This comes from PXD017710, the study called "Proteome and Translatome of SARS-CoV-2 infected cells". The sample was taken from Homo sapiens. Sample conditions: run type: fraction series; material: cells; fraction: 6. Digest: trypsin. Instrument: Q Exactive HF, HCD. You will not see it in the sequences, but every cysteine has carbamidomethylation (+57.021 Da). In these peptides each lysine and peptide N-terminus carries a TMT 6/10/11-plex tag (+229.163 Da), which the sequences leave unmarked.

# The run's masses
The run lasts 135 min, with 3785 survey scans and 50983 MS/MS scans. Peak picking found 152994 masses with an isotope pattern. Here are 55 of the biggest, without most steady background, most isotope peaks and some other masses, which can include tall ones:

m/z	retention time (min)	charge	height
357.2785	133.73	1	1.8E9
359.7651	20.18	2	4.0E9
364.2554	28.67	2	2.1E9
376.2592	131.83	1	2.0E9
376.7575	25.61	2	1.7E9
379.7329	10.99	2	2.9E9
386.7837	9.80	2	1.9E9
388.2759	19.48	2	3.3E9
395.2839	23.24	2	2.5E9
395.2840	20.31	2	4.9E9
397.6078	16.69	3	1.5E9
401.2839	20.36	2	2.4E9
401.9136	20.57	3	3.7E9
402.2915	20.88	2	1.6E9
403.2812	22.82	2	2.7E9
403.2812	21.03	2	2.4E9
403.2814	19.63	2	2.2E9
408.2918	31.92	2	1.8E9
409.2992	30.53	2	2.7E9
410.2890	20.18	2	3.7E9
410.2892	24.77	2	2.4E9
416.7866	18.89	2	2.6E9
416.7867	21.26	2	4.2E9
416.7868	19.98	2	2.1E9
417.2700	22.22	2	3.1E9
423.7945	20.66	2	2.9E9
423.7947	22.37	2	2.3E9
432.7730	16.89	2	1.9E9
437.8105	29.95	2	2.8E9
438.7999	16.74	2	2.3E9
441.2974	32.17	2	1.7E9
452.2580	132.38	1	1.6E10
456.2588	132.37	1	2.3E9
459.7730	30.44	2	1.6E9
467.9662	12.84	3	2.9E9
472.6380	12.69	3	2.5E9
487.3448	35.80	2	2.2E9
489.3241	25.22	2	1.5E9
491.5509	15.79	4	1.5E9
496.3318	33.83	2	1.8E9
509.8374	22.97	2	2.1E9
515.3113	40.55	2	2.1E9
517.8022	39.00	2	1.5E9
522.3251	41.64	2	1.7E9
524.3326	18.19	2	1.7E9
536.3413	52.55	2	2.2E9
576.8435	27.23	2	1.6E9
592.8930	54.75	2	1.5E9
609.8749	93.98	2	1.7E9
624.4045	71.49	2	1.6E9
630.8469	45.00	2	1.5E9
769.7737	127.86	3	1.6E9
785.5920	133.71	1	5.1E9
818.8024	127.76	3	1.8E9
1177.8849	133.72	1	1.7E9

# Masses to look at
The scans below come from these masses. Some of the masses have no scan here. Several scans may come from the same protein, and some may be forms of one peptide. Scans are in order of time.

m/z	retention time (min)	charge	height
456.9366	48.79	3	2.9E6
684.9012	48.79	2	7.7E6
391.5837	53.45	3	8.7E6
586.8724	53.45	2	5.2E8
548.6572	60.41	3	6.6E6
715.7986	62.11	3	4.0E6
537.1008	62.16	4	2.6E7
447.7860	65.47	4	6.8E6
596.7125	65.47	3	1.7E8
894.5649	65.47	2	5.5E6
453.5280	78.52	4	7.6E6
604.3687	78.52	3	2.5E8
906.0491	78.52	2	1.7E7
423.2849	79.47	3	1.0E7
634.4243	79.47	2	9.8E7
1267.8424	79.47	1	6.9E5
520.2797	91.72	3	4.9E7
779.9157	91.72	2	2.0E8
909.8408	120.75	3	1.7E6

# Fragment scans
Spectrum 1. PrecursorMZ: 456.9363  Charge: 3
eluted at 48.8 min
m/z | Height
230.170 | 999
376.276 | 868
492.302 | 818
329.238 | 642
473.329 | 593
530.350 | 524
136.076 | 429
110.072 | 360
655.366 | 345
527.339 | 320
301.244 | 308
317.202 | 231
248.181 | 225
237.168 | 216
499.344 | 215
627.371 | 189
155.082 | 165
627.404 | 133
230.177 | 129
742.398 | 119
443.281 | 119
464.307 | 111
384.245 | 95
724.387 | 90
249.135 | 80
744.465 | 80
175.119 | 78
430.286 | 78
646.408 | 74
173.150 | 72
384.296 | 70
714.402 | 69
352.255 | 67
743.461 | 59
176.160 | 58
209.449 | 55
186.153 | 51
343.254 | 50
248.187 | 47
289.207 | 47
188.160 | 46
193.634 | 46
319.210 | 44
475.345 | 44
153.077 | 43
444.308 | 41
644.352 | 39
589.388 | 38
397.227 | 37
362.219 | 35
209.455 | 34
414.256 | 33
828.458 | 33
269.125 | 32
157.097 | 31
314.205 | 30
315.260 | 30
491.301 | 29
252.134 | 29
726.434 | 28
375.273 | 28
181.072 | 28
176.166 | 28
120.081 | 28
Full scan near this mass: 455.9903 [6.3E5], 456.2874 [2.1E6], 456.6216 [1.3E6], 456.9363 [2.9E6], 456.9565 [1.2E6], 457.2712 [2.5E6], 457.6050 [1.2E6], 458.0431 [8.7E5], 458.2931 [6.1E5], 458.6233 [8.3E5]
Proposed peptide: VYYSPGPK (firm, 99%)
Source protein: Protein SCO1 homolog, mitochondrial (SCO1, O75880)
Annotated peaks: {"230.170": "intact tag", "376.276": "y1", "492.302": "b2", "329.238": "b1", "473.329": "y2", "530.350": "y3", "136.076": "imm(Y)", "655.366": "b3", "301.244": "a1", "237.168": "y2^2", "627.371": "a3", "155.082": "PG internal", "627.404": "y4", "742.398": "b4", "464.307": "a2", "724.387": "b4-18", "714.402": "a4", "314.205": "y4^2", "252.134": "PGP internal"}

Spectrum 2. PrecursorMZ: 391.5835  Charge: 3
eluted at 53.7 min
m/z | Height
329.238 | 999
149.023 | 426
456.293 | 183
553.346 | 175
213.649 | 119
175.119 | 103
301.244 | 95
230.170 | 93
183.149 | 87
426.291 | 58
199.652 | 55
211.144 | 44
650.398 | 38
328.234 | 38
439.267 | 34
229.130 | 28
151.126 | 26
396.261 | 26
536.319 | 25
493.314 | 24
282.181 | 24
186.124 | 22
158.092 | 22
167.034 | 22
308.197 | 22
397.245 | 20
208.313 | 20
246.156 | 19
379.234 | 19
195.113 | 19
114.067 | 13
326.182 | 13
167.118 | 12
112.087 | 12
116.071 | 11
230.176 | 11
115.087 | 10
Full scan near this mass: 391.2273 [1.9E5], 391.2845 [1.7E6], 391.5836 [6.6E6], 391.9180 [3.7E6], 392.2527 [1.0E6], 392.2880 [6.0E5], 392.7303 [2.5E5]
Proposed peptide: VPPPPPIAR (firm, 99%)
Source protein: Heterogeneous nuclear ribonucleoproteins C1/C2 (HNRNPC, P07910)
Annotated peaks: {"329.238": "b1", "456.293": "y4", "553.346": "y5", "175.119": "y1", "301.244": "a1", "230.170": "intact tag", "183.149": "PI-28 internal", "426.291": "b2", "211.144": "PI internal", "650.398": "y6", "439.267": "y4-17", "229.130": "y2-17", "536.319": "y5-17", "282.181": "PIA internal", "158.092": "y1-17", "308.197": "PPI internal", "246.156": "y2", "379.234": "PPIA internal", "195.113": "PP internal", "167.118": "PP-28 internal", "112.087": "imm(R-17)"}

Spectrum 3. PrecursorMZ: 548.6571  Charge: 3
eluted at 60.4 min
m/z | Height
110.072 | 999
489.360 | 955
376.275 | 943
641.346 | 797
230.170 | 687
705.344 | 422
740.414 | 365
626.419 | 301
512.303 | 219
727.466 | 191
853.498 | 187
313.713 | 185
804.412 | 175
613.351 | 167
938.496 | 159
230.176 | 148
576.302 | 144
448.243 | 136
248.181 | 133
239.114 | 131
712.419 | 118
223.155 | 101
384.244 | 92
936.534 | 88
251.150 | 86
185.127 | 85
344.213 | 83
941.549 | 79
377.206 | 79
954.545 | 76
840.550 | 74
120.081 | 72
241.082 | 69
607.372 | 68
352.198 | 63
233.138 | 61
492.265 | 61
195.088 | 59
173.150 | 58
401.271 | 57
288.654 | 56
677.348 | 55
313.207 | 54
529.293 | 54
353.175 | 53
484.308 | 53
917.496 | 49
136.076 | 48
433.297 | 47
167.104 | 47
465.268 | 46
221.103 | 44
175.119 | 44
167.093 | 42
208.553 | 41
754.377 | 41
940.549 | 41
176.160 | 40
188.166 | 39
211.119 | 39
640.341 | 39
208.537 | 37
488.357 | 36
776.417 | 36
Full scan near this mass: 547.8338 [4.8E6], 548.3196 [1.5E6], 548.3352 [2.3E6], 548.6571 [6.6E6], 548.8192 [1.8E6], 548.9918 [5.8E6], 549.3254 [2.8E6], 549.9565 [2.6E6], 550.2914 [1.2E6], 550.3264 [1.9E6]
Proposed peptide: M[Oxidation]AQEVLTHLK (firm, 99%)
Source protein: Exportin-1 (XPO1, O14980)
Annotated peaks: {"110.072": "imm(H)", "489.360": "y2", "376.275": "y1", "641.346": "b4-64", "230.170": "intact tag", "705.344": "b4", "740.414": "b5-64", "626.419": "y3", "512.303": "b3-64", "727.466": "y4", "853.498": "b6-64", "313.713": "y3^2", "804.412": "b5", "576.302": "b3", "448.243": "b2", "239.114": "TH internal", "223.155": "HL-28 internal", "384.244": "b2-64", "251.150": "HL internal", "377.206": "b1", "954.545": "b7-64", "840.550": "y5", "352.198": "LTH internal", "677.348": "a4", "917.496": "b6", "221.103": "TH-18 internal", "211.119": "TH-28 internal", "776.417": "a5"}

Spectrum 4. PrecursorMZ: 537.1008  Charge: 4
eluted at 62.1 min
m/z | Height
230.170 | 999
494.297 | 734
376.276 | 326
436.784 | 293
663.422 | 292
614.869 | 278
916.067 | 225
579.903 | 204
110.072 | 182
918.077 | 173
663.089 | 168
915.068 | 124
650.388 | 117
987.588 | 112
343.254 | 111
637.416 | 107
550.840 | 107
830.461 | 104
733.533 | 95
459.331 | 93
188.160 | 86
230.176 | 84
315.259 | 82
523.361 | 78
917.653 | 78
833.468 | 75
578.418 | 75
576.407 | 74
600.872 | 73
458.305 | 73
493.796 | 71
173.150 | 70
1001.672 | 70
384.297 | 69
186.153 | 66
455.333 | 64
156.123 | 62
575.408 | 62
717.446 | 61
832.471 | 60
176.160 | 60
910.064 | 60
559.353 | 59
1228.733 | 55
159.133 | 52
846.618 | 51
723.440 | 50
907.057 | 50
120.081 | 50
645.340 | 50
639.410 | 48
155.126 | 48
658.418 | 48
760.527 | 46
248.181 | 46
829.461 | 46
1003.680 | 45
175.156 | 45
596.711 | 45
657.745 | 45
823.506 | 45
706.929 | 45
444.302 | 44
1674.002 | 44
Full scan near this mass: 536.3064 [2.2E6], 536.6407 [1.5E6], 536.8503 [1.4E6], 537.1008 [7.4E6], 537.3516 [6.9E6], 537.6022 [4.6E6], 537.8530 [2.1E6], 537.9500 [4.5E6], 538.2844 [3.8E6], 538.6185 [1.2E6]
Proposed peptide: LKGDDLQAIKK (firm, 99%)
Source protein: Heterogeneous nuclear ribonucleoproteins C1/C2 (HNRNPC, P07910)
Annotated peaks: {"230.170": "intact tag", "494.297": "b5^2", "376.276": "y1", "436.784": "b4^2", "614.869": "b7^2", "579.903": "y6^2", "650.388": "b8^2", "987.588": "b5", "343.254": "b1", "637.416": "y7^2", "550.840": "b6^2", "733.533": "y2", "459.331": "y4^2", "315.259": "a1", "523.361": "y5^2", "917.653": "y4", "1228.733": "b7", "846.618": "y3", "723.440": "y9^2", "645.340": "KGDD internal", "706.929": "b9^2"}

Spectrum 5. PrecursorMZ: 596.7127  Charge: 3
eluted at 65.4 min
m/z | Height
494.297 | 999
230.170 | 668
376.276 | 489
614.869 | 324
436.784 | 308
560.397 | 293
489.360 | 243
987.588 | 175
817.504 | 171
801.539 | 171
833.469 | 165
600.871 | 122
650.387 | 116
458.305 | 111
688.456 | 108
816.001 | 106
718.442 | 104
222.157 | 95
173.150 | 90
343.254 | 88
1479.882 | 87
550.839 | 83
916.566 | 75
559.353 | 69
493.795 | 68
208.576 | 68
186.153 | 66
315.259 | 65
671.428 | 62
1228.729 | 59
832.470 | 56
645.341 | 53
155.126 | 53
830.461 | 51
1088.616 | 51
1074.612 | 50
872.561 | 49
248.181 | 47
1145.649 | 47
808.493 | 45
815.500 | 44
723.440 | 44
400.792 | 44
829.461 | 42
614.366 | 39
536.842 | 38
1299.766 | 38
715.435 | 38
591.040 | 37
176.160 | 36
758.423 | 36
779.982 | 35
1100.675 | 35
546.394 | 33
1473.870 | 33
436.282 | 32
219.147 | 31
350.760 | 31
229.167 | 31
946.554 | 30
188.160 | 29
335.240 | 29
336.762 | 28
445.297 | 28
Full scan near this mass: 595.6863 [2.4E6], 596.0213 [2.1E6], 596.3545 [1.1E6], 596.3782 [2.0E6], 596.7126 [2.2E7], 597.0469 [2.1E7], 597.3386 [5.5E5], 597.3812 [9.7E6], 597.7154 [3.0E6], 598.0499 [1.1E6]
Relative to scan 4, the neutral mass is about 357.26 Da lighter. Shared peaks include scan 4's b4^2, b5, b5^2, b6^2, b7, b7^2, b8^2 and y1. Shifted by that mass: that scan's y3 to 489.360 (y2 here), y4 to 560.397 (y3 here).
Proposed peptide: LKGDDLQAIK (firm, 99%)
Source protein: Heterogeneous nuclear ribonucleoproteins C1/C2 (HNRNPC, P07910) (or a close relative)
Annotated peaks: {"494.297": "b5^2", "230.170": "intact tag", "376.276": "y1", "614.869": "b7^2", "436.784": "b4^2", "560.397": "y3", "489.360": "y2", "987.588": "b5", "801.539": "y5", "650.387": "b8^2", "688.456": "y4", "343.254": "b1", "550.839": "b6^2", "916.566": "y6", "315.259": "a1", "671.428": "y4-17", "1228.729": "b7", "645.341": "KGDD internal", "1088.616": "y8", "872.561": "b4", "723.440": "y9^2", "1299.766": "b8", "591.040": "precursor-17^3", "1100.675": "b6", "350.760": "b2^2"}

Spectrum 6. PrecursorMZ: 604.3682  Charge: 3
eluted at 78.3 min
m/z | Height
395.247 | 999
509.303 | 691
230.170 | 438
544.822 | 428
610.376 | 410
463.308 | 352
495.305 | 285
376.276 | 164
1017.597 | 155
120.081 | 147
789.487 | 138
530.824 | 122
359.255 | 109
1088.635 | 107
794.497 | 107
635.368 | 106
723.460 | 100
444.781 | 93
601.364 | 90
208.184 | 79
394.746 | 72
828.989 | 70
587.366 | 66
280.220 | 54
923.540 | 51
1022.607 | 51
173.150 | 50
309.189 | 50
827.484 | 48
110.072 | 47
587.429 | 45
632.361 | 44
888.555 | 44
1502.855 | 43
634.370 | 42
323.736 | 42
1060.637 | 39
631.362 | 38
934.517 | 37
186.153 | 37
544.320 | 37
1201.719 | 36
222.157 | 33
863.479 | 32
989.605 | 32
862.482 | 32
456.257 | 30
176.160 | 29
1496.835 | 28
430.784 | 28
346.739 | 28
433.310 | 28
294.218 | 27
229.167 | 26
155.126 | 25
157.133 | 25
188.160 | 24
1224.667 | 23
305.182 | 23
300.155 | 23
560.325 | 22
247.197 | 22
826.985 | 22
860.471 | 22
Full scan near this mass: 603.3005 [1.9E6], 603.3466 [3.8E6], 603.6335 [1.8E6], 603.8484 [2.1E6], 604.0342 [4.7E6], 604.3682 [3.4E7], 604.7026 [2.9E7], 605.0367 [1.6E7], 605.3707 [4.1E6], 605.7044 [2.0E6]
Proposed peptide: KSDVEAIFSK (firm, 99%)
Source protein: Heterogeneous nuclear ribonucleoproteins C1/C2 (HNRNPC, P07910) (or a close relative)
Annotated peaks: {"395.247": "b3^2", "509.303": "b5^2", "230.170": "intact tag", "544.822": "b6^2", "610.376": "y3", "463.308": "y2", "376.276": "y1", "1017.597": "b5", "120.081": "imm(F)", "789.487": "b3", "1088.635": "b6", "794.497": "y5", "723.460": "y4", "444.781": "b4^2", "601.364": "b7^2", "923.540": "y6", "1022.607": "y7", "587.429": "b1", "888.555": "b4", "1060.637": "a6", "1201.719": "b7", "989.605": "a5", "294.218": "b1^2", "1224.667": "y9", "300.155": "VEA internal"}

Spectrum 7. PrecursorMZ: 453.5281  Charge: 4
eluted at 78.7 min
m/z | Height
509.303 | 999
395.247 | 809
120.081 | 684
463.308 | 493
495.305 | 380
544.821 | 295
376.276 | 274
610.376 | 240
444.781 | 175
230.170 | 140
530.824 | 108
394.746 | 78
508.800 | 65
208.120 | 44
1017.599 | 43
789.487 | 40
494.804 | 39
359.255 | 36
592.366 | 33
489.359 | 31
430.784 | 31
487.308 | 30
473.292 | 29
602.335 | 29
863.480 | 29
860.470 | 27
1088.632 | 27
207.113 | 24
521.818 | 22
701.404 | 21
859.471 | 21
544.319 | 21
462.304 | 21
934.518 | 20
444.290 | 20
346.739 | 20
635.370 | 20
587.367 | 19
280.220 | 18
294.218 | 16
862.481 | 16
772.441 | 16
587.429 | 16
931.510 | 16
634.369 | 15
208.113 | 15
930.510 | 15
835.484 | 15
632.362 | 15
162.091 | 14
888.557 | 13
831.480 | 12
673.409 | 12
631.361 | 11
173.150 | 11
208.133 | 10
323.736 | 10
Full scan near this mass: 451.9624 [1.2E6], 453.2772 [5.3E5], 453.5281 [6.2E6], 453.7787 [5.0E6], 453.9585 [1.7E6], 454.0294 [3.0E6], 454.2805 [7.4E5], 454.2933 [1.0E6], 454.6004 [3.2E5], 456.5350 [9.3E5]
The same neutral mass as scan 6, at another charge and at about the same time. Shared peaks include that scan's b4^2, b5, b5^2, b6, b6^2, y1, y2 and y3.
Proposed peptide: KSDVEAIFSK (firm, 99%)
Source protein: Heterogeneous nuclear ribonucleoproteins C1/C2 (HNRNPC, P07910) (or a close relative)
Annotated peaks: {"509.303": "b5^2", "395.247": "b3^2", "120.081": "imm(F)", "463.308": "y2", "544.821": "b6^2", "376.276": "y1", "610.376": "y3", "444.781": "b4^2", "230.170": "intact tag", "1017.599": "b5", "789.487": "b3", "592.366": "y3-18", "1088.632": "b6", "294.218": "b1^2", "587.429": "b1", "888.557": "b4"}

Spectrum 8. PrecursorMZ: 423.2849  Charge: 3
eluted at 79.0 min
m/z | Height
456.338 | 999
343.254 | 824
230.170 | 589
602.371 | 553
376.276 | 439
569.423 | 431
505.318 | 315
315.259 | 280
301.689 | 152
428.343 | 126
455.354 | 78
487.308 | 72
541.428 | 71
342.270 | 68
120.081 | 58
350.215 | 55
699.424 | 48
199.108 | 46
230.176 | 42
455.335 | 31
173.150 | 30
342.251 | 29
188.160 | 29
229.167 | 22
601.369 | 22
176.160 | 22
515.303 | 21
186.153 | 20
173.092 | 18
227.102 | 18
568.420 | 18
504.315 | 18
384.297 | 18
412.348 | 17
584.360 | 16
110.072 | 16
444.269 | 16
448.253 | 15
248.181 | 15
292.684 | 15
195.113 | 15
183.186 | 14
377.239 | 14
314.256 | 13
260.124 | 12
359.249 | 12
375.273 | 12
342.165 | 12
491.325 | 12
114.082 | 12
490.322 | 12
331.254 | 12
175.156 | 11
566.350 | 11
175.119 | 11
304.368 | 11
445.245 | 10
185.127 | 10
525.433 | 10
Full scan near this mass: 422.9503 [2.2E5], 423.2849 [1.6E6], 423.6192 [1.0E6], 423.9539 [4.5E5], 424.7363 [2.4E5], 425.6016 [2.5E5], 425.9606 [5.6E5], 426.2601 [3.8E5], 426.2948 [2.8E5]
Proposed peptide: IILPPEK (firm, 99%)
Source protein: Elongation factor Tu, mitochondrial (TUFM, P49411)
Annotated peaks: {"456.338": "b2", "343.254": "b1", "230.170": "intact tag", "602.371": "y3", "376.276": "y1", "569.423": "b3", "505.318": "y2", "315.259": "a1", "301.689": "y3^2", "428.343": "a2", "487.308": "y2-18", "541.428": "a3", "350.215": "y4^2", "699.424": "y4", "199.108": "PE-28 internal", "227.102": "PE internal", "584.360": "y3-18", "292.684": "y3-18^2", "195.113": "PP internal", "359.249": "y1-17"}

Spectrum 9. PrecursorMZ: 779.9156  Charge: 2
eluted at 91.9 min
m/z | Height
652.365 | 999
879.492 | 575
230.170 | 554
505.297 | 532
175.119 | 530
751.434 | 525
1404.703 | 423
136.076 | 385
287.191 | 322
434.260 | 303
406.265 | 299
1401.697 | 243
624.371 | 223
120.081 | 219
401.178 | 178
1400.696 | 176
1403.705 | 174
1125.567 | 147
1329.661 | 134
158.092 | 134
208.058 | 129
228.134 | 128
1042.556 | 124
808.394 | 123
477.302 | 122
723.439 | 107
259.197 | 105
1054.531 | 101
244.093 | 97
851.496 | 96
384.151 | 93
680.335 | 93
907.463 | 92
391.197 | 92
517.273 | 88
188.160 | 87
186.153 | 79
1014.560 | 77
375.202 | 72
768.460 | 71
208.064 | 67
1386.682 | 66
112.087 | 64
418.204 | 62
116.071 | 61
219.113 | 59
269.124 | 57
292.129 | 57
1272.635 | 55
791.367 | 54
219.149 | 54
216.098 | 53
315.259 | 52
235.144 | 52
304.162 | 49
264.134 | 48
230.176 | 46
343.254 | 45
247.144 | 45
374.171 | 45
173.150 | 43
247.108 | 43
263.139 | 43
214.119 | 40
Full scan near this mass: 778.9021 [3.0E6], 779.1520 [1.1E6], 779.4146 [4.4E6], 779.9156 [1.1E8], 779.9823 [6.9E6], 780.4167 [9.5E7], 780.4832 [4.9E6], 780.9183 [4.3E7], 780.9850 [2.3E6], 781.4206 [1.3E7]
Proposed peptide: GFAFVQYVNER (firm, 99%)
Source protein: Heterogeneous nuclear ribonucleoproteins C1/C2 (HNRNPC, P07910)
Annotated peaks: {"652.365": "b4", "879.492": "b6", "230.170": "intact tag", "505.297": "b3", "175.119": "y1", "751.434": "b5", "136.076": "imm(Y)", "287.191": "b1", "434.260": "b2", "406.265": "a2", "624.371": "a4", "120.081": "imm(F)", "401.178": "y3-17", "1125.567": "y9", "158.092": "y1-17", "228.134": "VQ internal", "1042.556": "b7", "808.394": "y6", "477.302": "a3", "723.439": "a5", "259.197": "a1", "1054.531": "y8", "244.093": "NE internal", "851.496": "a6", "680.335": "y5", "907.463": "y7", "391.197": "VQY internal", "517.273": "y4", "1014.560": "a7", "375.202": "FVQ internal", "112.087": "imm(R-17)", "418.204": "y3", "219.113": "FA internal", "292.129": "QY internal", "1272.635": "y10", "791.367": "y6-17", "219.149": "FV-28 internal", "216.098": "NE-28 internal", "235.144": "YV-28 internal", "304.162": "y2", "264.134": "QY-28 internal", "247.144": "FV internal", "263.139": "YV internal", "214.119": "VN internal"}

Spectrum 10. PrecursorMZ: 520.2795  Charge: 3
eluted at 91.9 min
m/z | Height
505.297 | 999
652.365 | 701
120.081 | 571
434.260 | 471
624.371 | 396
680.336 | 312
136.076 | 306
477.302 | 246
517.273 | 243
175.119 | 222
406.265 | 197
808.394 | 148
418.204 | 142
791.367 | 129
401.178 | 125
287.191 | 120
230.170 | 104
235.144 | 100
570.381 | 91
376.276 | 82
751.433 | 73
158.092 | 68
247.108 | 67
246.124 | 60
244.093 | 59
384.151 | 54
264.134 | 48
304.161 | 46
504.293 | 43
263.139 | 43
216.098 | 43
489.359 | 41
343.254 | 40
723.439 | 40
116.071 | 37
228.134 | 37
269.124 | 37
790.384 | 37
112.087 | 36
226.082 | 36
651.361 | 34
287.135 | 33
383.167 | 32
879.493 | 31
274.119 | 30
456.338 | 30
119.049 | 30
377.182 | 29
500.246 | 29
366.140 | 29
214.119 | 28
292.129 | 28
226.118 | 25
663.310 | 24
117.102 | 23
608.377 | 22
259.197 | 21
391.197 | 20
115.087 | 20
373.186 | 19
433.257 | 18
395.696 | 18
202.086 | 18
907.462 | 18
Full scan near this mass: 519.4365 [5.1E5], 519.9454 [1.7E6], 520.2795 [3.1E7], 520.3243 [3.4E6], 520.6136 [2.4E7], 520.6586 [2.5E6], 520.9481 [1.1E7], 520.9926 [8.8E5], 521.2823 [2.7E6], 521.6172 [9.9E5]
The same neutral mass as scan 9, at another charge and at about the same time. Recurring here: that scan's b6, y1, y2, y3, y4, y5, y6 and y7.
Proposed peptide: GFAFVQYVNER (firm, 99%)
Source protein: Heterogeneous nuclear ribonucleoproteins C1/C2 (HNRNPC, P07910)
Annotated peaks: {"505.297": "b3", "652.365": "b4", "120.081": "imm(F)", "434.260": "b2", "624.371": "a4", "680.336": "y5", "136.076": "imm(Y)", "477.302": "a3", "517.273": "y4", "175.119": "y1", "406.265": "a2", "808.394": "y6", "418.204": "y3", "791.367": "y6-17", "401.178": "y3-17", "287.191": "b1", "230.170": "intact tag", "235.144": "YV-28 internal", "751.433": "b5", "158.092": "y1-17", "244.093": "NE internal", "264.134": "QY-28 internal", "304.161": "y2", "263.139": "YV internal", "216.098": "NE-28 internal", "723.439": "a5", "228.134": "VQ internal", "790.384": "y6-18", "112.087": "imm(R-17)", "226.082": "NE-18 internal", "287.135": "y2-17", "879.493": "b6", "377.182": "YVN internal", "500.246": "y4-17", "214.119": "VN internal", "292.129": "QY internal", "663.310": "y5-17", "259.197": "a1", "391.197": "VQY internal", "395.696": "y6-18^2", "907.462": "y7"}

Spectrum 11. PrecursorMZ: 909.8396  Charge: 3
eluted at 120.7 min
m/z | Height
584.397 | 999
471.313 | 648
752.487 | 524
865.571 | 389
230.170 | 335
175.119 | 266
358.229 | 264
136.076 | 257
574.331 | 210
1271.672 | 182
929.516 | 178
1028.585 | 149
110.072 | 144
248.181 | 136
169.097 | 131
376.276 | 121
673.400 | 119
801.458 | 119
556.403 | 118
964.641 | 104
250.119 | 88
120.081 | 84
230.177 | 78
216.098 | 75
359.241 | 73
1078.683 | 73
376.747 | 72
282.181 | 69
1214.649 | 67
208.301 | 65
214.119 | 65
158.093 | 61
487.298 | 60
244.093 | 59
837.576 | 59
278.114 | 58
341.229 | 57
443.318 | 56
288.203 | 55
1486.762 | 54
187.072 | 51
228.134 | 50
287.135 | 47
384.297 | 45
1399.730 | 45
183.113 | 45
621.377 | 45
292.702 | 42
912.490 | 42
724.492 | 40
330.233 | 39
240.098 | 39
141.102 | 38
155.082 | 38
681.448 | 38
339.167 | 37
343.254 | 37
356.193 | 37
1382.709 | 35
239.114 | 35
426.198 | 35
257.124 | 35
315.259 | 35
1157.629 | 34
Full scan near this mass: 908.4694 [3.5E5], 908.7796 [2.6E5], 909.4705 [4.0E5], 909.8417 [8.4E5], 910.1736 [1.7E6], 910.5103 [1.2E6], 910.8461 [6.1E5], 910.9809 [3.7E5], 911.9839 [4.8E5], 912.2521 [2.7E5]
Proposed peptide: QLIPALVNYSQGGEVQQVSQAIR (firm, 99%)
Source protein: Vacuolar protein sorting-associated protein 18 homolog (VPS18, Q9P253)
Annotated peaks: {"584.397": "b3", "471.313": "b2", "752.487": "b5", "865.571": "b6", "230.170": "intact tag", "175.119": "y1", "358.229": "b1", "136.076": "imm(Y)", "574.331": "y5", "1271.672": "y12", "929.516": "y8", "1028.585": "y9", "169.097": "PA internal", "673.400": "y6", "801.458": "y7", "556.403": "a3", "964.641": "b7", "250.119": "NY-28 internal", "216.098": "SQ internal", "359.241": "y3", "1078.683": "b8", "282.181": "IPA internal", "1214.649": "y11", "214.119": "VN internal", "158.093": "y1-17", "487.298": "y4", "244.093": "GGE internal", "837.576": "a6", "278.114": "NY internal", "341.229": "y3-18", "443.318": "a2", "288.203": "y2", "1486.762": "y14", "187.072": "GE internal", "228.134": "VQ internal", "287.135": "SQA internal", "1399.730": "y13", "912.490": "y8-17", "724.492": "a5", "330.233": "a1", "141.102": "PA-28 internal", "681.448": "b4", "356.193": "VQQ internal", "1382.709": "y13-17", "257.124": "QQ internal", "1157.629": "y10"}

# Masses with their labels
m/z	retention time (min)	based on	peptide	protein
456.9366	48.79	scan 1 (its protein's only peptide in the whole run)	VYYSPGPK	SCO1 (rests on one peptide)
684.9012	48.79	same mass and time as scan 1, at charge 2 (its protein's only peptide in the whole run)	VYYSPGPK	SCO1 (rests on one peptide)
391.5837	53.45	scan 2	VPPPPPIAR	HNRNPC
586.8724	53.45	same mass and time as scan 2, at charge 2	VPPPPPIAR	HNRNPC
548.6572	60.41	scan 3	M[Oxidation]AQEVLTHLK	XPO1
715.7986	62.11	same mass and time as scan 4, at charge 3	LKGDDLQAIKK	HNRNPC
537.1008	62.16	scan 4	LKGDDLQAIKK	HNRNPC
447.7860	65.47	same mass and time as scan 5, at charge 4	LKGDDLQAIK	HNRNPC (or a close relative)
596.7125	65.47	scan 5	LKGDDLQAIK	HNRNPC (or a close relative)
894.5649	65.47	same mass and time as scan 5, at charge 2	LKGDDLQAIK	HNRNPC (or a close relative)
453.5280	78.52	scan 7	KSDVEAIFSK	HNRNPC (or a close relative)
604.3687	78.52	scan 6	KSDVEAIFSK	HNRNPC (or a close relative)
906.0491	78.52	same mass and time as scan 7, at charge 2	KSDVEAIFSK	HNRNPC (or a close relative)
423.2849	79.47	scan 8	IILPPEK	TUFM
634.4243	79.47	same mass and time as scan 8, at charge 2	IILPPEK	TUFM
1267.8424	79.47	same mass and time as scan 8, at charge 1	IILPPEK	TUFM
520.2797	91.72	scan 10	GFAFVQYVNER	HNRNPC
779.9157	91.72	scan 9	GFAFVQYVNER	HNRNPC
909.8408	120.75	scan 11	QLIPALVNYSQGGEVQQVSQAIR	VPS18

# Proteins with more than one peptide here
- Scans 2, 4, 5, 6, 7, 9 and 10: 5 peptides of Heterogeneous nuclear ribonucleoproteins C1/C2 (HNRNPC, P07910). These scans cover residues 30-39, 51-61, 143-151 and 188-198 of its 306 residues. 2 of the peptides could also come from a close relative.